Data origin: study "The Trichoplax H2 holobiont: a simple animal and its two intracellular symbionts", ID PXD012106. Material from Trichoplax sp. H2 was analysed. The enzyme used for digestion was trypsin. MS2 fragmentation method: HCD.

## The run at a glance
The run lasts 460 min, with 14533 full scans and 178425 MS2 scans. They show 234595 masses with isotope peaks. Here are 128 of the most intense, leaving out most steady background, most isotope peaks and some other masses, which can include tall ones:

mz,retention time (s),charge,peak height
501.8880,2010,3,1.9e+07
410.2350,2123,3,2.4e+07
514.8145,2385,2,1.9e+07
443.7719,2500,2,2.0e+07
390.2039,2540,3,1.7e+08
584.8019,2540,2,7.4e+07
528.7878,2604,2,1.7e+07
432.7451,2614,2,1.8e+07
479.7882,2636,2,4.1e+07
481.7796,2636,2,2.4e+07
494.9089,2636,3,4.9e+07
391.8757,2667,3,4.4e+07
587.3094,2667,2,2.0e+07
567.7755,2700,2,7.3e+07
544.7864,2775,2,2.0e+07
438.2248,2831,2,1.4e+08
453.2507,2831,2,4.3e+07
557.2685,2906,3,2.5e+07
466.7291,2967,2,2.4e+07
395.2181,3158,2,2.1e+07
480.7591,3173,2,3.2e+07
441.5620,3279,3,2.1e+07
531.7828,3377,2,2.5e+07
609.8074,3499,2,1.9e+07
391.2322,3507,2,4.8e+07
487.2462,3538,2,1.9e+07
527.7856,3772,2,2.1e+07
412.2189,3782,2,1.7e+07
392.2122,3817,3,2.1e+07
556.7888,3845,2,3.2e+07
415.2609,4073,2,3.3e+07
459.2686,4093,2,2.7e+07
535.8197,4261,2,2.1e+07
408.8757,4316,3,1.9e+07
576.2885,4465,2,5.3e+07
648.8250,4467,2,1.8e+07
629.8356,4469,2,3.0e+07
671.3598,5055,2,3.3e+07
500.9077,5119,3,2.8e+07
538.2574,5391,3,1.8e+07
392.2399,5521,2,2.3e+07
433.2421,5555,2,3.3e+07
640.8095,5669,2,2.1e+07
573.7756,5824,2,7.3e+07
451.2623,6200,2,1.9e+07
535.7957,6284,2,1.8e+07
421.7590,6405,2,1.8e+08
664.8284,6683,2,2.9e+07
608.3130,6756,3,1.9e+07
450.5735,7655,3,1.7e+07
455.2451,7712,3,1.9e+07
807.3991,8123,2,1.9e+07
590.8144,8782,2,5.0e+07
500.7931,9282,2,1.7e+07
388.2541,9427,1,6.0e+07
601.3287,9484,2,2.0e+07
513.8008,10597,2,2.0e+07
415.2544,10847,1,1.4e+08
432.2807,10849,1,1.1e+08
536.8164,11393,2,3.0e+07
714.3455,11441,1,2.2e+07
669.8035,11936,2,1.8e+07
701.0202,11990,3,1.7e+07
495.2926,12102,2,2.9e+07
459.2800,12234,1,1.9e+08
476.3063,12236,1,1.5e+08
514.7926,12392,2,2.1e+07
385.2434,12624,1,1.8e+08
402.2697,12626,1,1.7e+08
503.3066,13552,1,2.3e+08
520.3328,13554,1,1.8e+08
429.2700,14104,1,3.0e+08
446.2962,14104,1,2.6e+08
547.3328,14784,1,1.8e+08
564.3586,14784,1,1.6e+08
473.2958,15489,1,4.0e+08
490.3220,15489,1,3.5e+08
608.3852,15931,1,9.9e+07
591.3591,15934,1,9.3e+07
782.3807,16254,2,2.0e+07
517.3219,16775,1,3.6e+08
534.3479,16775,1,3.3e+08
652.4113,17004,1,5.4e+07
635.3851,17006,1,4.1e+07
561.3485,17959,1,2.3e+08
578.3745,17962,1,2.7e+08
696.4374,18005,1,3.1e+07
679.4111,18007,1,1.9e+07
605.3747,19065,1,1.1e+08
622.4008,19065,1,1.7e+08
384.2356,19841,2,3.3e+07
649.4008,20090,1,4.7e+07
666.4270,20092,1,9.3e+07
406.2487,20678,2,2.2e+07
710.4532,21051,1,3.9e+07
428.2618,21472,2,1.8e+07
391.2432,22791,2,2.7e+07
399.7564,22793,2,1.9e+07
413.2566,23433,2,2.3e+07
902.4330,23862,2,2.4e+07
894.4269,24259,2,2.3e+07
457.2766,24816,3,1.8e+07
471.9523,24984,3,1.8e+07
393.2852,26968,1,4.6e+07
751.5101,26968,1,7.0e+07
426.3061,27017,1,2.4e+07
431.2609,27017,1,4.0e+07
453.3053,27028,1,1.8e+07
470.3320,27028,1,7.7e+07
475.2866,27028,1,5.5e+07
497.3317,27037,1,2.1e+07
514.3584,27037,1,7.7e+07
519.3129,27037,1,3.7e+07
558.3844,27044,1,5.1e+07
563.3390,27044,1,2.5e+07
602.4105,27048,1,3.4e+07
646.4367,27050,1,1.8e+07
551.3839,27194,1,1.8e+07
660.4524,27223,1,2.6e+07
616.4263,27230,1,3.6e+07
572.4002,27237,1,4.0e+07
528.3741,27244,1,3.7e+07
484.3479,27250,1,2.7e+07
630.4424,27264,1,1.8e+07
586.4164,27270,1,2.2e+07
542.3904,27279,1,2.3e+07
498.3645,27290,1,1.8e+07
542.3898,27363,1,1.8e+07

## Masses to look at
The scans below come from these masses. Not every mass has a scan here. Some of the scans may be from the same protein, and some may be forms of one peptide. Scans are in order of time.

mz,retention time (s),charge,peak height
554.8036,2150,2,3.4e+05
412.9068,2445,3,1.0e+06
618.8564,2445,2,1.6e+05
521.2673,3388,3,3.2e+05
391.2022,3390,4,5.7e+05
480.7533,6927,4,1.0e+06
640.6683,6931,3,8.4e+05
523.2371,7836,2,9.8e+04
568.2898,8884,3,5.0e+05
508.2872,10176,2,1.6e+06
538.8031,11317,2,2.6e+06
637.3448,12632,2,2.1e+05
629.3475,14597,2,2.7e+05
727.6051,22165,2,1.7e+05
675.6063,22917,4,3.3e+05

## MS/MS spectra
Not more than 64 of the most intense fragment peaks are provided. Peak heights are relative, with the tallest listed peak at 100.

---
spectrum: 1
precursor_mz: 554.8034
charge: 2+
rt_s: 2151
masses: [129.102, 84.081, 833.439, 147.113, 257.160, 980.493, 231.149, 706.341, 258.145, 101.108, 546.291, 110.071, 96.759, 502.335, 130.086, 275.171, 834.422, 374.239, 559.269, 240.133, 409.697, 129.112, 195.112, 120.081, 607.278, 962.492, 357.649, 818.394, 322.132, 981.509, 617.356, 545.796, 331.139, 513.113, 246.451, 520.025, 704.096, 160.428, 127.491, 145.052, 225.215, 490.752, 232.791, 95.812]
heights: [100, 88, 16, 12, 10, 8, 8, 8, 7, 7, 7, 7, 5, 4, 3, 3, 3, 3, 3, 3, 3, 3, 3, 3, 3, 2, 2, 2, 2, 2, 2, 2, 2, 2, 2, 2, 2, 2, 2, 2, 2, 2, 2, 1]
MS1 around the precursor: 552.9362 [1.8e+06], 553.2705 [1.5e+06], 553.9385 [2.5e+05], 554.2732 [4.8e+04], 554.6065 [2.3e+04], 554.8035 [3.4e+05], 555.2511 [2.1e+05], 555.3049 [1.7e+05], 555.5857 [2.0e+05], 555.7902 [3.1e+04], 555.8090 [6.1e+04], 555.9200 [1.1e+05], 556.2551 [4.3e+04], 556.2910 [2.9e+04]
Marked peaks: 84.08 is imm K-NH3, 101.11 is a1, 120.08 is imm F, 129.10 is y1-H2O, 130.09 is y1-NH3, 147.11 is y1, 257.16 is y2-H2O, 258.15 is y2-NH3, 275.17 is y2, 374.24 is y3, 490.75 is y8++, 502.34 is y4, 545.80 is p-H2O++, 546.29 is p-NH3++, 607.28 is b5, 617.36 is y5, 833.44 is y7, 834.42 is b7, 962.49 is b8, 980.49 is y8
Peptide: KFTDDKVQK
Chance of being right: 99%
Alternative assignments: -
Source protein: T-complex protein 1 subunit zeta (TRIADDRAFT_38421, B3SAN6, Trichoplax adhaerens)

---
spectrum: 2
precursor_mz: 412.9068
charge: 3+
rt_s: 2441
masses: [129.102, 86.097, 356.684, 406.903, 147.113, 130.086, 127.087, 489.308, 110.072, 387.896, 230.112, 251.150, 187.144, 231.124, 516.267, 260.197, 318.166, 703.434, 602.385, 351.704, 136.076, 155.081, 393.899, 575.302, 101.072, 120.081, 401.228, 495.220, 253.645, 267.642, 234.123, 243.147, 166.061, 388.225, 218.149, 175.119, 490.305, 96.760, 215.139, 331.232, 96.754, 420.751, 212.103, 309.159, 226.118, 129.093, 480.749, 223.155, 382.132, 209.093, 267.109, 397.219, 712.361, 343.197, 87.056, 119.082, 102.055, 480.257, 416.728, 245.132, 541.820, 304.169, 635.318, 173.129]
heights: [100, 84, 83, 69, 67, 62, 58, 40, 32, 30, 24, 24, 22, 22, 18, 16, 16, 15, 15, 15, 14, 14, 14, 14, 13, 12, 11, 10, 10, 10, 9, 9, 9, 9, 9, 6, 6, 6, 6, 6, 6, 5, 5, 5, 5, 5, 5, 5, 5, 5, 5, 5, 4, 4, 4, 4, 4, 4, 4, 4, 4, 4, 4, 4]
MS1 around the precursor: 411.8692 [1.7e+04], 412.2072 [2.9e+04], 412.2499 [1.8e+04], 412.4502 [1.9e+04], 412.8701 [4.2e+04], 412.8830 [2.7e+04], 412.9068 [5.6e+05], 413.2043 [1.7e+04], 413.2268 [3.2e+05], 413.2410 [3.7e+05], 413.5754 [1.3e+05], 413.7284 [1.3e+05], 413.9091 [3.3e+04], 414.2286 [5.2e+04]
Marked peaks: 86.10 is imm L/I, 87.06 is imm N, 101.07 is imm Q, 110.07 is imm H, 127.09 is a2, 129.10 is y1-H2O, 130.09 is y1-NH3, 147.11 is y1, 155.08 is b2, 187.14 is TI-CO internal, 212.10 is PN internal, 215.14 is TI internal, 230.11 is TQ internal, 243.15 is NK internal, 260.20 is y2, 267.64 is b5++, 309.16 is b6-H2O++, 318.17 is b6++, 343.20 is ITQ internal, 393.90 is y10+++, 397.22 is b4, 406.90 is p-H2O+++, 420.75 is y7++, 480.26 is b9-H2O++, 480.75 is b9-NH3++, 489.31 is y4, 516.27 is b5-H2O, 541.82 is y9++, 602.39 is y5, 635.32 is b6, 703.43 is y6
Peptide: GPNKHTITQIK
Chance of being right: 99%
Alternative assignments: -
Source protein: T-complex protein 1 subunit zeta (TRIADDRAFT_38421, B3SAN6, Trichoplax adhaerens)

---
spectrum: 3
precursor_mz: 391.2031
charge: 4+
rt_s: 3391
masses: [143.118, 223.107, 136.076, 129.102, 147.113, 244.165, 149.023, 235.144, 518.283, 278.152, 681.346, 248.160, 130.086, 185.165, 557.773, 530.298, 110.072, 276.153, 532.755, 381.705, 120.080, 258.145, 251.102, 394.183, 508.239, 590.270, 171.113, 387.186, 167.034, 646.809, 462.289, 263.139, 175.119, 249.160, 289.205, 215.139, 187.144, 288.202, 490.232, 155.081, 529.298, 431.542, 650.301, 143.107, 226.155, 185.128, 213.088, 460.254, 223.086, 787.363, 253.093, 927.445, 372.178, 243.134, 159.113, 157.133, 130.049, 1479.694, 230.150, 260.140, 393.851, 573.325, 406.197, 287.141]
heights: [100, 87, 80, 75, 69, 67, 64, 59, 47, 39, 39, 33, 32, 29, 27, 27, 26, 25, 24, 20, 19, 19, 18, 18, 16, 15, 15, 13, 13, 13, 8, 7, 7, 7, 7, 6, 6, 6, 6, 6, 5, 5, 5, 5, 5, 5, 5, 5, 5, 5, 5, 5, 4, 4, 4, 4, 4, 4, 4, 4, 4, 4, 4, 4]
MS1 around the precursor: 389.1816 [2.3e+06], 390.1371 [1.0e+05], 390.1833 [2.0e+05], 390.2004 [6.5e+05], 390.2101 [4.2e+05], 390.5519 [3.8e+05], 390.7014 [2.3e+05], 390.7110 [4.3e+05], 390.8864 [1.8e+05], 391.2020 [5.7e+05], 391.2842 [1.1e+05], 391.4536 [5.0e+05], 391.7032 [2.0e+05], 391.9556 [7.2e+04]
Marked peaks: 110.07 is imm H, 129.10 is y1-H2O, 130.09 is y1-NH3, 143.12 is a2, 147.11 is y1, 171.11 is b2, 260.14 is y2-H2O, 278.15 is y2, 393.85 is y10+++, 431.54 is y11+++, 490.23 is y4, 532.76 is y9++, 590.27 is y10++, 646.81 is y11++, 927.45 is y8
Peptide: GLVLDHGSRHPDMK
Chance of being right: 99%
Alternative assignments: -
Source protein: T-complex protein 1 subunit zeta (TRIADDRAFT_38421, B3SAN6, Trichoplax adhaerens)

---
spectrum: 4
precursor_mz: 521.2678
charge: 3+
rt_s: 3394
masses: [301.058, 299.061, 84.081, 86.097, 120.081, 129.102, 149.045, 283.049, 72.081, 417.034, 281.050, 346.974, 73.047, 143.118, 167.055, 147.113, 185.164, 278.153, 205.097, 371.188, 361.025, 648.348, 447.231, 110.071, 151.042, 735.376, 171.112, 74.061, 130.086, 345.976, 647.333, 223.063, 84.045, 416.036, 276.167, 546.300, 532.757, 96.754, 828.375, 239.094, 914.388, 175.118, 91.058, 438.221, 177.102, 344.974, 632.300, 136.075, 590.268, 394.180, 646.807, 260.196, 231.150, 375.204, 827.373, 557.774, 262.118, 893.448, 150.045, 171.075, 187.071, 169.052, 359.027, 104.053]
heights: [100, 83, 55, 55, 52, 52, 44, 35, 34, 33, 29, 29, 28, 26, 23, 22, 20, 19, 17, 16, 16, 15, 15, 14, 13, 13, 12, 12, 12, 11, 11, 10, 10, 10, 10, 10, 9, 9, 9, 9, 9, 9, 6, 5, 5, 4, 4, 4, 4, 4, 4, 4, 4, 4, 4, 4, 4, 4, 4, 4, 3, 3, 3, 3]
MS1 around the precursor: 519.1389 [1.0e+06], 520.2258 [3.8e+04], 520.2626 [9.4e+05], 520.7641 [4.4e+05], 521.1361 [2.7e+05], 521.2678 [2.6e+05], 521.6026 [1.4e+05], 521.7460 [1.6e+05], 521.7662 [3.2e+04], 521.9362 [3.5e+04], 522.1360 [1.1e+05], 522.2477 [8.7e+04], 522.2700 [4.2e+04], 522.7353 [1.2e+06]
The same neutral mass as scan 3, at another charge and at about the same time. The peaks in common include that scan's b2, y1, y2, y9++, y10++ and y11++.
Marked peaks: 72.08 is imm V, 74.06 is y1++, 84.08 is imm K-NH3, 86.10 is imm L/I, 104.05 is imm M, 110.07 is imm H, 129.10 is y1-H2O, 130.09 is y1-NH3, 143.12 is a2, 147.11 is y1, 171.11 is b2, 278.15 is y2, 438.22 is HGSR internal, 532.76 is y9++, 590.27 is y10++, 646.81 is y11++
Peptide: GLVLDHGSRHPDMK
Chance of being right: 90%
Alternative assignments: -
Source protein: T-complex protein 1 subunit zeta (TRIADDRAFT_38421, B3SAN6, Trichoplax adhaerens)

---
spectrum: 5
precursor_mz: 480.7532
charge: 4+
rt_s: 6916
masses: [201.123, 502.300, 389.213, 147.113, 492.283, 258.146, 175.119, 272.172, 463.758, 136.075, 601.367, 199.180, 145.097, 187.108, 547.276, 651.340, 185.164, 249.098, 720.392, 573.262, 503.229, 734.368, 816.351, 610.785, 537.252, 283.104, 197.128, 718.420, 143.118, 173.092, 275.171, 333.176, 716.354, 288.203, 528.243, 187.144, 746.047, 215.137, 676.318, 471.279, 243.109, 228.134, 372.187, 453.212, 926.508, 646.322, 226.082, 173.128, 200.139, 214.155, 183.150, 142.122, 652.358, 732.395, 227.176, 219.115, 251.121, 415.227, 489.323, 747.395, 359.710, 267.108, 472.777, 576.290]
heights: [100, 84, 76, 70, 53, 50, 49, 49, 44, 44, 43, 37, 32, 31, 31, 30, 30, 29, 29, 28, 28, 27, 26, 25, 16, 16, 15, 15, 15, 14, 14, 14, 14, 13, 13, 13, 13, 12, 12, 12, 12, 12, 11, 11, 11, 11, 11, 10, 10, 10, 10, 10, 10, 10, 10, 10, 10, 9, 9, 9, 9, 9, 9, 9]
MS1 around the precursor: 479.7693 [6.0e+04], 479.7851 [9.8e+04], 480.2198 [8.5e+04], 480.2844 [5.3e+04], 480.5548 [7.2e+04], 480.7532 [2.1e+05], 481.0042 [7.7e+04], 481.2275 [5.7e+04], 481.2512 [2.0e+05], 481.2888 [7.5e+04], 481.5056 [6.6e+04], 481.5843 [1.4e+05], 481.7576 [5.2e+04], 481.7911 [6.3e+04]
Marked peaks: 147.11 is y1, 243.11 is b4-H2O++, 258.15 is y2-NH3, 275.17 is y2, 372.19 is y3-NH3, 389.21 is y3, 502.30 is y4, 503.23 is b4, 528.24 is b9-H2O++, 537.25 is b9++, 601.37 is y5, 610.79 is b10++, 816.35 is b7
Peptide: KVC(cam)DTPDKEFVVINQK
Chance of being right: 99%
Alternative assignments: -
Source protein: T-complex protein 1 subunit zeta (TRIADDRAFT_38421, B3SAN6, Trichoplax adhaerens)

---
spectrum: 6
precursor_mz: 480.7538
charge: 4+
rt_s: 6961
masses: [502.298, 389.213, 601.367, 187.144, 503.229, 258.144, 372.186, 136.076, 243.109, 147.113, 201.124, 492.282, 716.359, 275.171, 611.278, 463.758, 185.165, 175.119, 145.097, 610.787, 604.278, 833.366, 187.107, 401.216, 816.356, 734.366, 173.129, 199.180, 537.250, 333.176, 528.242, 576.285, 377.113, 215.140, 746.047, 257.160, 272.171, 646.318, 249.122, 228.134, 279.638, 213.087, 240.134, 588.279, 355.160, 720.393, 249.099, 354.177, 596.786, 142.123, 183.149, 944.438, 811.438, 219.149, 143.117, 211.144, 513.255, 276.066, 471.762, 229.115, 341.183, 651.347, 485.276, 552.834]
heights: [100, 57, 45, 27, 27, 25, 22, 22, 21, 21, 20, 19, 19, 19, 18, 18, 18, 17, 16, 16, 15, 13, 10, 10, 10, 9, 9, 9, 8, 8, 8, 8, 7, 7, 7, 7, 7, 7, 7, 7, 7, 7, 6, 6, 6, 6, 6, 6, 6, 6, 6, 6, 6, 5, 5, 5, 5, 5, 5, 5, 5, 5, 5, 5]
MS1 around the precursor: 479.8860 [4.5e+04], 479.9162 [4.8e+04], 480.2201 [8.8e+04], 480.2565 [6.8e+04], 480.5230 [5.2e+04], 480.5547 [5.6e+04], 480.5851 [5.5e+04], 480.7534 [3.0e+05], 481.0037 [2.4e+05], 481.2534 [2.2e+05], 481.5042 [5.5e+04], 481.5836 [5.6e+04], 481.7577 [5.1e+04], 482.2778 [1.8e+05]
The same precursor as scan 5. Recurring here: scan 5's b7, b9++, b10++, y1, y2, y3, y4 and y5.
Marked peaks: 147.11 is y1, 211.14 is b2-NH3, 213.09 is PD internal, 228.13 is IN internal, 243.11 is b4-H2O++, 257.16 is y2-H2O, 258.14 is y2-NH3, 275.17 is y2, 276.07 is C(cam)D internal, 341.18 is PDK internal, 372.19 is y3-NH3, 377.11 is C(cam)DT internal, 389.21 is y3, 485.28 is y4-NH3, 502.30 is y4, 503.23 is b4, 528.24 is b9-H2O++, 537.25 is b9++, 576.29 is a5, 601.37 is y5, 604.28 is b5, 610.79 is b10++, 716.36 is PDKEFV internal, 816.36 is b7
Peptide: KVC(cam)DTPDKEFVVINQK
Chance of being right: 99%
Alternative assignments: -
Source protein: T-complex protein 1 subunit zeta (TRIADDRAFT_38421, B3SAN6, Trichoplax adhaerens)

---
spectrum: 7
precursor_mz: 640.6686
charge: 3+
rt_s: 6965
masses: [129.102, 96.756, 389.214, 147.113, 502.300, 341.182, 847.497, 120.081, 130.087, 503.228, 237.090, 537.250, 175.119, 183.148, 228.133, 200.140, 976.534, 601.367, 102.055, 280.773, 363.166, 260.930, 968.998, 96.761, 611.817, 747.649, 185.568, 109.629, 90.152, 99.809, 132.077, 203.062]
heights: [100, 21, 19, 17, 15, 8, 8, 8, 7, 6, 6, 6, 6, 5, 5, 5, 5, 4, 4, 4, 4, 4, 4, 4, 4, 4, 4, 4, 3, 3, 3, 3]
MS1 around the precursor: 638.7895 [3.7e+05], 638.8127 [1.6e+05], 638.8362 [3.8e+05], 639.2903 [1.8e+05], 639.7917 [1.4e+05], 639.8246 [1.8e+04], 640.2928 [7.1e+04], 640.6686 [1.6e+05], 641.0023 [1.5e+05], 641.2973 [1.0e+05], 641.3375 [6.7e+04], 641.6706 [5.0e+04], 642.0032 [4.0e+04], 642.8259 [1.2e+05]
The same neutral mass as scan 5, in a different charge state. Recurring here: scan 5's b4, b9++, y1, y3, y4 and y5.
Marked peaks: 102.06 is imm E, 120.08 is imm F, 129.10 is y1-H2O, 130.09 is y1-NH3, 147.11 is y1, 341.18 is PDK internal, 389.21 is y3, 502.30 is y4, 503.23 is b4, 537.25 is b9++, 601.37 is y5, 847.50 is y7
Peptide: KVC(cam)DTPDKEFVVINQK
Chance of being right: 90%
Alternative assignments: -
Source protein: T-complex protein 1 subunit zeta (TRIADDRAFT_38421, B3SAN6, Trichoplax adhaerens)

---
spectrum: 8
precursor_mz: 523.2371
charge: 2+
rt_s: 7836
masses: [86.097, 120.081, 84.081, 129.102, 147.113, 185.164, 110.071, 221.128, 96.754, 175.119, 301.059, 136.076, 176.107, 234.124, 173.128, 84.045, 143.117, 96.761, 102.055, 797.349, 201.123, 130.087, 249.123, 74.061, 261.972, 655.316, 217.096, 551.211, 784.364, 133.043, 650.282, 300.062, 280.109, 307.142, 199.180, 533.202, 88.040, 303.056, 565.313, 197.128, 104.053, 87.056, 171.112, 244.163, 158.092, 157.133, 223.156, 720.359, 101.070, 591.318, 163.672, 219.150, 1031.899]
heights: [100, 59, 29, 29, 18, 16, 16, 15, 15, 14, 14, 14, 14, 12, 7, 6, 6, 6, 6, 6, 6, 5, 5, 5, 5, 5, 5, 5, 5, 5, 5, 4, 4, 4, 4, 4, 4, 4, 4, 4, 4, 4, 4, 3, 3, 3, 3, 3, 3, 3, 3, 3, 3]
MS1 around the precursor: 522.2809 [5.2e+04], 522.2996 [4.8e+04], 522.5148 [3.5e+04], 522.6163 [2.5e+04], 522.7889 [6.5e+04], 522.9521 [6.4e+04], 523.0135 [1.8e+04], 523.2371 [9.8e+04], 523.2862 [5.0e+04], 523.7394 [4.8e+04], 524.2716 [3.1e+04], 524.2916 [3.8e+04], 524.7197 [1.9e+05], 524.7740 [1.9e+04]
Marked peaks: 74.06 is imm T, 84.05 is imm E-H2O, 84.08 is imm K-NH3, 88.04 is imm D, 102.06 is imm E, 120.08 is imm F, 129.10 is y1-H2O, 130.09 is y1-NH3, 133.04 is imm C(cam), 147.11 is y1, 221.13 is a2, 249.12 is b2, 307.14 is y2, 533.20 is y4-H2O, 551.21 is y4, 650.28 is y5, 797.35 is y6
Peptide: FTFVEDC(cam)K
Chance of being right: 99%
Alternative assignments: -
Source protein: T-complex protein 1 subunit zeta (TRIADDRAFT_38421, B3SAN6, Trichoplax adhaerens)

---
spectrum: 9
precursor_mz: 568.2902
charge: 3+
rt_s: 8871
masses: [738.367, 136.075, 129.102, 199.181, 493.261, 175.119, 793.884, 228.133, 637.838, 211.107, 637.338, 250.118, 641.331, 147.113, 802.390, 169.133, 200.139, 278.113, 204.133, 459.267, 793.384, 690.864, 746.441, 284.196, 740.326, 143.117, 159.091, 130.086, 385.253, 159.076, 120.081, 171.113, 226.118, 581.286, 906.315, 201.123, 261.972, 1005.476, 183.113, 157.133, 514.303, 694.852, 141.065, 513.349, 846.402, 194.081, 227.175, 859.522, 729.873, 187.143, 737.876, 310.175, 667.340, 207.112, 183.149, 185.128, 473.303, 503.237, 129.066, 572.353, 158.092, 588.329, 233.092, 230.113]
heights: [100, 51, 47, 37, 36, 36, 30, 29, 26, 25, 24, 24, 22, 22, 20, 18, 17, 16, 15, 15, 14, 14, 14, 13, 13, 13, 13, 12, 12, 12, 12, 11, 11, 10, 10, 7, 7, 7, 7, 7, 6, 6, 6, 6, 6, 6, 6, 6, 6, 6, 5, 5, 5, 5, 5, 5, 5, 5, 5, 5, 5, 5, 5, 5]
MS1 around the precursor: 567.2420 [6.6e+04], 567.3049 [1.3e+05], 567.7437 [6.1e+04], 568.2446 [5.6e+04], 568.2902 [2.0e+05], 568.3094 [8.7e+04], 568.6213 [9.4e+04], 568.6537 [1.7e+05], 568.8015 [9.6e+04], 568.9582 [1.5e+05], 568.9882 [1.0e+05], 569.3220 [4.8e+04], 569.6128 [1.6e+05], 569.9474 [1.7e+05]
Marked peaks: 158.09 is y1-NH3, 175.12 is y1, 200.14 is a2, 211.11 is b2-NH3, 228.13 is b2, 459.27 is y4, 514.30 is y9++, 572.35 is y5, 637.34 is y11++, 637.84 is y11++ iso1, 694.85 is y12++, 738.37 is y13++, 793.38 is y14-H2O++, 793.88 is y14-NH3++, 802.39 is y14++
Peptide: VQSDMDRDALINVAR
Chance of being right: 99%
Alternative assignments: -
Source protein: T-complex protein 1 subunit zeta (TRIADDRAFT_38421, B3SAN6, Trichoplax adhaerens)

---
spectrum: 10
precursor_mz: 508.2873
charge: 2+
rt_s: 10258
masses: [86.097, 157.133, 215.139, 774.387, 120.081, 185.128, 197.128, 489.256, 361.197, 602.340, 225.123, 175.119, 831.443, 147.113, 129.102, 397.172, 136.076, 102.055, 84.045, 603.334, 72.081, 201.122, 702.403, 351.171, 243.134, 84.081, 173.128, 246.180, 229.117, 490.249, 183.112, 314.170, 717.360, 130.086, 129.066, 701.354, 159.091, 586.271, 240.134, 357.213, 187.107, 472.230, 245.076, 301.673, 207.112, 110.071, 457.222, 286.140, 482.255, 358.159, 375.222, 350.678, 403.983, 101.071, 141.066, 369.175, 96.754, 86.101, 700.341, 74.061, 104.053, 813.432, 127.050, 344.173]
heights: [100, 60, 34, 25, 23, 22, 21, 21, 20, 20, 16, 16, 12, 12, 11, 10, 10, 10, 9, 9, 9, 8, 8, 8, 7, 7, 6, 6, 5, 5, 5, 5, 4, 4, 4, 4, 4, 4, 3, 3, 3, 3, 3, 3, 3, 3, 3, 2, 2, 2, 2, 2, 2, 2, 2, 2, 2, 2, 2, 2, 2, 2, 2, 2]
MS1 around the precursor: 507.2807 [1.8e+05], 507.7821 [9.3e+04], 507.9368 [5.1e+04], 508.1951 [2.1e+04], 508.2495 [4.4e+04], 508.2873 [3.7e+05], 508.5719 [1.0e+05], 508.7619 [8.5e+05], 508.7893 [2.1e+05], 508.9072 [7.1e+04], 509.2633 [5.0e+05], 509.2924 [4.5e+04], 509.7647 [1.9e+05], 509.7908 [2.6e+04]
Marked peaks: 72.08 is imm V, 84.05 is imm E-H2O, 84.08 is imm K-NH3, 86.10 is imm L/I, 102.06 is imm E, 129.10 is y1-H2O, 130.09 is y1-NH3, 147.11 is y1, 157.13 is a2, 185.13 is b2, 201.12 is EV-CO internal, 229.12 is EV internal, 245.08 is DE internal, 246.18 is y2, 314.17 is b3, 357.21 is y3-H2O, 358.16 is LDE internal, 375.22 is y3, 490.25 is y4, 603.33 is y5, 702.40 is y6, 813.43 is y7-H2O, 831.44 is y7
Peptide: ALEVLDEVK
Chance of being right: 99%
Alternative assignments: -
Source protein: T-complex protein 1 subunit zeta (TRIADDRAFT_38421, B3SAN6, Trichoplax adhaerens)
Probable co-eluting peptide: ELGDIQWR, 2+, precursor 508.76. Ions: 175.12 is y1, 243.13 is b2, 361.20 is y2, 489.26 is y3, 602.34 is y4, 717.36 is y5, 774.39 is y6

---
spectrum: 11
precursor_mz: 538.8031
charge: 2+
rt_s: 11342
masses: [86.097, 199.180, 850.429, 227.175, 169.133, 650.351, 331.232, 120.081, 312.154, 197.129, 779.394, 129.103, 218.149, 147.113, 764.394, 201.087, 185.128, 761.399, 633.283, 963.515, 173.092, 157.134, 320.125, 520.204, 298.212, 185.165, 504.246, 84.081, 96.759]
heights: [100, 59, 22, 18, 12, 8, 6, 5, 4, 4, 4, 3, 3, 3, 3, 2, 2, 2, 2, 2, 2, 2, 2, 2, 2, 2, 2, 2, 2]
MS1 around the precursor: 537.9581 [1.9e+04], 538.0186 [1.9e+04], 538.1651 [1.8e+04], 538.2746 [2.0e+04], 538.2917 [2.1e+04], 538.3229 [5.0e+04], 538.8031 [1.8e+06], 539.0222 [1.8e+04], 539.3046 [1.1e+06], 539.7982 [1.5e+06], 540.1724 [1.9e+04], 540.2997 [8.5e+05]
Marked peaks: 84.08 is imm K-NH3, 86.10 is imm L/I, 120.08 is imm F, 129.10 is y1-H2O, 147.11 is y1, 157.13 is IA-CO internal, 173.09 is AE-CO internal, 185.13 is IA internal, 199.18 is a2, 201.09 is AE internal, 218.15 is y2, 227.18 is b2, 298.21 is b3, 320.13 is GFD internal, 331.23 is y3, 650.35 is y6, 779.39 is y7, 850.43 is y8, 963.52 is y9
Peptide: IIAEGFDLAK
Chance of being right: 99%
Alternative assignments: -
Source protein: T-complex protein 1 subunit zeta (TRIADDRAFT_38421, B3SAN6, Trichoplax adhaerens)

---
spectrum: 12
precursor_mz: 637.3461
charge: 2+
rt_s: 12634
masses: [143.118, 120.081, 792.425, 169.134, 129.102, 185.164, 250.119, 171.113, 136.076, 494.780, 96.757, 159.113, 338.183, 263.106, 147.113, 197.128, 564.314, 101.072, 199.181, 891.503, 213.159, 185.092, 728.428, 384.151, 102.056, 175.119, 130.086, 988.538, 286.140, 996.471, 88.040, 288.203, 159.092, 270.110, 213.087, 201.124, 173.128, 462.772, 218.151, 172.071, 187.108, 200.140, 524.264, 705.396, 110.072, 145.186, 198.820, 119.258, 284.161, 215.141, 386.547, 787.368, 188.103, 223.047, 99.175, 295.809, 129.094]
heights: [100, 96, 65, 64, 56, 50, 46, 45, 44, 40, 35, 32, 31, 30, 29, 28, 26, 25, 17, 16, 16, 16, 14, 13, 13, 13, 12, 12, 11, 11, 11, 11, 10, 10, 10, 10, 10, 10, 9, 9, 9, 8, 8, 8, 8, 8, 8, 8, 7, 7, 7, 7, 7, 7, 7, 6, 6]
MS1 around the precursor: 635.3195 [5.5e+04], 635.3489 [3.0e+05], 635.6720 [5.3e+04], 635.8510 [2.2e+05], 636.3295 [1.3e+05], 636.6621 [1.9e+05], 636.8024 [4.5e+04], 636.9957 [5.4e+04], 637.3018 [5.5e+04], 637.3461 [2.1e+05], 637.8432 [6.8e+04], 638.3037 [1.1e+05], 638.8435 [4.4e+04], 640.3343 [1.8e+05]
Marked peaks: 88.04 is imm D, 129.10 is y1-H2O, 130.09 is y1-NH3, 143.12 is a2, 147.11 is y1, 171.11 is b2, 200.14 is y2-H2O, 201.12 is y2-NH3, 218.15 is y2, 284.16 is PVS internal, 286.14 is b3, 494.78 is y9++, 705.40 is y6, 728.43 is y7-CH4SO, 792.43 is y7, 891.50 is y8, 988.54 is y9
Peptide: GIDPVSLNM(ox)LAK
Chance of being right: 99%
Alternative assignments: -
Source protein: T-complex protein 1 subunit zeta (TRIADDRAFT_38421, B3SAN6, Trichoplax adhaerens)

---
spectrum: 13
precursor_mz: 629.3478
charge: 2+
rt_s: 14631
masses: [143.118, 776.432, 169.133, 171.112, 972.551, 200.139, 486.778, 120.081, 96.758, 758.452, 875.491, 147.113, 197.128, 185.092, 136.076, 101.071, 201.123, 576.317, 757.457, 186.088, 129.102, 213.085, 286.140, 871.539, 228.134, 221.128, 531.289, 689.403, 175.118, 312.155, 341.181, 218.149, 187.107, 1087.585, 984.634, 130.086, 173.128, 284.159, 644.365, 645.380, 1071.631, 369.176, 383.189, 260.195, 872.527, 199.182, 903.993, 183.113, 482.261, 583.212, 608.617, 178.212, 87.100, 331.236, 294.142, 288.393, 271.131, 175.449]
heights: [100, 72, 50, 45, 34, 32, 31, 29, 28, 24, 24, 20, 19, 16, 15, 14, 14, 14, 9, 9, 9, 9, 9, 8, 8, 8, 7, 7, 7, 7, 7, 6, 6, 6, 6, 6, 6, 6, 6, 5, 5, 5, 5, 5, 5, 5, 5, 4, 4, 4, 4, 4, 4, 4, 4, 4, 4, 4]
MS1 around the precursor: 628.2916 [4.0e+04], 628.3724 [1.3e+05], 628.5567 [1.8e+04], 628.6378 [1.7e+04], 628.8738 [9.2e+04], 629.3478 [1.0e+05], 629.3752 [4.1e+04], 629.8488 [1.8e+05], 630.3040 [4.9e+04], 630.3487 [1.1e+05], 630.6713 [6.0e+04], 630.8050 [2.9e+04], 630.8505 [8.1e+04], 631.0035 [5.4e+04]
Compared with scan 12, this peptide measures about 16.00 Da lighter. Recurring here: scan 12's b2, b3, y1 and y2. Moved by the same mass, divided by the ion's charge: that scan's y6 to 689.40, y7 to 776.43, y8 to 875.49, y9 to 972.55, y9++ to 486.78.
Marked peaks: 129.10 is y1-H2O, 130.09 is y1-NH3, 143.12 is a2, 147.11 is y1, 169.13 is PV-CO internal, 171.11 is b2, 185.09 is DP-CO internal, 187.11 is VS internal, 197.13 is PV internal, 200.14 is y2-H2O, 201.12 is y2-NH3, 213.09 is DP internal, 218.15 is y2, 228.13 is LN internal, 284.16 is PVS internal, 286.14 is b3, 312.16 is DPV internal, 331.24 is y3, 383.19 is b4, 482.26 is b5, 486.78 is y9++, 576.32 is y5, 689.40 is y6, 776.43 is y7, 875.49 is y8, 972.55 is y9, 1087.59 is y10
Peptide: GIDPVSLNMLAK
Chance of being right: 99%
Alternative assignments: -
Source protein: T-complex protein 1 subunit zeta (TRIADDRAFT_38421, B3SAN6, Trichoplax adhaerens)

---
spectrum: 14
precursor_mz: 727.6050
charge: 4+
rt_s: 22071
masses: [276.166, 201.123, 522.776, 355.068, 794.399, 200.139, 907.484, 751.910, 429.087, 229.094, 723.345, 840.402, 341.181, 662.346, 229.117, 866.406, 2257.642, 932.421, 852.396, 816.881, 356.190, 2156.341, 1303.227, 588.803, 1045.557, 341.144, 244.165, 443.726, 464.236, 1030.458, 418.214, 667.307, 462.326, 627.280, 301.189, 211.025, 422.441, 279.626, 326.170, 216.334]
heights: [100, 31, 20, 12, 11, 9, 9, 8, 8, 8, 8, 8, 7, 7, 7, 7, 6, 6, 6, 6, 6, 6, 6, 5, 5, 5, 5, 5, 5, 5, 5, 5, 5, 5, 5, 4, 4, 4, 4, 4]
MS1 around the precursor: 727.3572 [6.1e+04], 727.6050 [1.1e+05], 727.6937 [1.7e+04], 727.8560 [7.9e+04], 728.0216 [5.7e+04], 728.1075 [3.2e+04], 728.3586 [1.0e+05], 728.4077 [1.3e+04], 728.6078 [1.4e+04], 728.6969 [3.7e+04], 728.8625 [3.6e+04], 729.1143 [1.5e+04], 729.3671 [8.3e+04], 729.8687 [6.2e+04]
Marked peaks: 201.12 is ID-CO internal, 229.12 is ID internal, 276.17 is y2, 326.17 is PID internal, 341.14 is PDQ internal, 341.18 is b3, 464.24 is y8++, 522.78 is b9++, 662.35 is y6, 667.31 is y17+++, 794.40 is b7, 816.88 is y14++, 866.41 is y15++, 907.48 is b8
Peptide: KPDQPIDLHMVEVMSMQHQTGIDTR isolated at M+1
Chance of being right: 90%
Alternative assignments: -
Source protein: T-complex protein 1 subunit zeta (TRIADDRAFT_38421, B3SAN6, Trichoplax adhaerens)

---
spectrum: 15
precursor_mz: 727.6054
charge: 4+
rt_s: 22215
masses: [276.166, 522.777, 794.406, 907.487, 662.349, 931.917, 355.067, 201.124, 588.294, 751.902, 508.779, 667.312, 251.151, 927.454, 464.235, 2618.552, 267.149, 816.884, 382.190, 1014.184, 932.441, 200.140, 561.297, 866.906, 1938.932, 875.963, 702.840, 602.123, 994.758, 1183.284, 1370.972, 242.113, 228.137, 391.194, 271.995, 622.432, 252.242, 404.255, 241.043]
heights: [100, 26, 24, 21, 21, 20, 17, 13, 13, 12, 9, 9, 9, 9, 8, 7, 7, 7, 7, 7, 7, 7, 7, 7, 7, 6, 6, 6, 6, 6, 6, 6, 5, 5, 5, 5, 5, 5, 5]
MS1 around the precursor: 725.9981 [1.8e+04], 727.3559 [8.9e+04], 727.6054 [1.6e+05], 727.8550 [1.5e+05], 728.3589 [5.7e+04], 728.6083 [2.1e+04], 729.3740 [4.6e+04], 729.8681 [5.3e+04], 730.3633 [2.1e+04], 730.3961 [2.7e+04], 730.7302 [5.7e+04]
Marked peaks: 251.15 is LH internal, 276.17 is y2, 382.19 is LHM internal, 391.19 is y3, 464.24 is y8++, 522.78 is b9++, 561.30 is y5, 588.29 is b10++, 662.35 is y6, 667.31 is y17+++, 751.90 is b13++, 794.41 is b7, 816.88 is y14++, 907.49 is b8, 927.45 is y8, 931.92 is y16++
Peptide: KPDQPIDLHMVEVMSMQHQTGIDTR isolated at M+1
Chance of being right: 90%
Alternative assignments: -
Source protein: T-complex protein 1 subunit zeta (TRIADDRAFT_38421, B3SAN6, Trichoplax adhaerens)

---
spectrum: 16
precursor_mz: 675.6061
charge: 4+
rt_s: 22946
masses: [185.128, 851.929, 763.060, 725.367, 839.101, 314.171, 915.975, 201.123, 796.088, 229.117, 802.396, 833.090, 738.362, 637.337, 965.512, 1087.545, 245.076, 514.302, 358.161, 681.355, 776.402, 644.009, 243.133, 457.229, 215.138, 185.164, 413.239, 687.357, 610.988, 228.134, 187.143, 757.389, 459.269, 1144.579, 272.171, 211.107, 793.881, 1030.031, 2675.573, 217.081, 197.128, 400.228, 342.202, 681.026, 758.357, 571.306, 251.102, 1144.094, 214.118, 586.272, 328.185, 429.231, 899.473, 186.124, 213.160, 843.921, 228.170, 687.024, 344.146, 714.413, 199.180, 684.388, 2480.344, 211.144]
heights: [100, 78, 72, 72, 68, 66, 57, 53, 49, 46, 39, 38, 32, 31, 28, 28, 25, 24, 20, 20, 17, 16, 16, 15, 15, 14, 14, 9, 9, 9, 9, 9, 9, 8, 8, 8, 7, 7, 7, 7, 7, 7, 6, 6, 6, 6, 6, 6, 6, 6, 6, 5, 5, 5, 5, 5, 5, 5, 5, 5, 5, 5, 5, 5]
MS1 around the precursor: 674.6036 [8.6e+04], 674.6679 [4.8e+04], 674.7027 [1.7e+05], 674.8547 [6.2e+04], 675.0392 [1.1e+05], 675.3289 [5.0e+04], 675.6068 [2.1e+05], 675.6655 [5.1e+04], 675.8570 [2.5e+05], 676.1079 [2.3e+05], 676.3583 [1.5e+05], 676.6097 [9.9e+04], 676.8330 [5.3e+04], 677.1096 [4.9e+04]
Against scan 9, this peptide measures about 996.55 Da heavier. Recurring here: that scan's y4, y9++, y11++, y13++ and y14++.
Marked peaks: 185.13 is b2, 185.16 is VL-CO internal, 186.12 is NV-CO internal, 201.12 is EV-CO internal, 211.11 is EV-H2O internal, 213.16 is VL internal, 214.12 is NV internal, 215.14 is LE-CO internal, 217.08 is DE-CO internal, 228.13 is VQ internal, 228.17 is VK internal, 229.12 is EV internal, 243.13 is LE internal, 245.08 is DE internal, 314.17 is b3, 328.19 is VLD internal, 342.20 is LEV internal, 344.15 is DEV internal, 358.16 is LDE internal, 413.24 is b4, 457.23 is EVLD internal, 459.27 is y4, 514.30 is y9++, 610.99 is y16+++, 637.34 is y11++, 644.01 is y17+++, 687.02 is y18+++, 687.36 is y18+++ iso1, 725.37 is y19+++, 738.36 is y13++, 763.06 is y20+++, 793.88 is y14-NH3++, 796.09 is y21+++, 802.40 is y14++, 839.10 is y22+++, 851.93 is y15++, 915.98 is y16++, 965.51 is y17++, 1030.03 is y18++, 1087.55 is y19++, 1144.09 is y20++
Peptide: ALEVLDEVKVQSDMDRDALINVAR
Chance of being right: 99%
Alternative assignments: -
Source protein: T-complex protein 1 subunit zeta (TRIADDRAFT_38421, B3SAN6, Trichoplax adhaerens)

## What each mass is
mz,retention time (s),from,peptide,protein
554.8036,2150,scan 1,KFTDDKVQK,T-complex protein 1 subunit zeta (B3SAN6)
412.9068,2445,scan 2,GPNKHTITQIK,T-complex protein 1 subunit zeta (B3SAN6)
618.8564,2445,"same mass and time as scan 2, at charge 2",GPNKHTITQIK,T-complex protein 1 subunit zeta (B3SAN6)
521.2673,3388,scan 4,GLVLDHGSRHPDMK,T-complex protein 1 subunit zeta (B3SAN6)
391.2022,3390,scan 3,GLVLDHGSRHPDMK,T-complex protein 1 subunit zeta (B3SAN6)
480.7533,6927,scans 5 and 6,KVC(cam)DTPDKEFVVINQK,T-complex protein 1 subunit zeta (B3SAN6)
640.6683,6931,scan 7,KVC(cam)DTPDKEFVVINQK,T-complex protein 1 subunit zeta (B3SAN6)
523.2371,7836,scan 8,FTFVEDC(cam)K,T-complex protein 1 subunit zeta (B3SAN6)
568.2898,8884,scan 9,VQSDMDRDALINVAR,T-complex protein 1 subunit zeta (B3SAN6)
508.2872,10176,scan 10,ALEVLDEVK,T-complex protein 1 subunit zeta (B3SAN6)
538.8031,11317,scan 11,IIAEGFDLAK,T-complex protein 1 subunit zeta (B3SAN6)
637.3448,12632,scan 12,GIDPVSLNM(ox)LAK,T-complex protein 1 subunit zeta (B3SAN6)
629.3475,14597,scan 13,GIDPVSLNMLAK,T-complex protein 1 subunit zeta (B3SAN6)
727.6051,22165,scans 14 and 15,KPDQPIDLHMVEVMSMQHQTGIDTR isolated at M+1,T-complex protein 1 subunit zeta (B3SAN6)
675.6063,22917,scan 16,ALEVLDEVKVQSDMDRDALINVAR,T-complex protein 1 subunit zeta (B3SAN6)

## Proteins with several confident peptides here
- Scans 1, 2, 3, 4, 5, 6, 7, 8, 9, 10, 11, 12, 13, 14, 15 and 16: 11 peptides of T-complex protein 1 subunit zeta (TRIADDRAFT_38421, B3SAN6, Trichoplax adhaerens). These scans cover residues 118-127, 130-153, 181-205, 209-222, 265-273, 280-307, 360-367 and 378-388 of its 531 residues.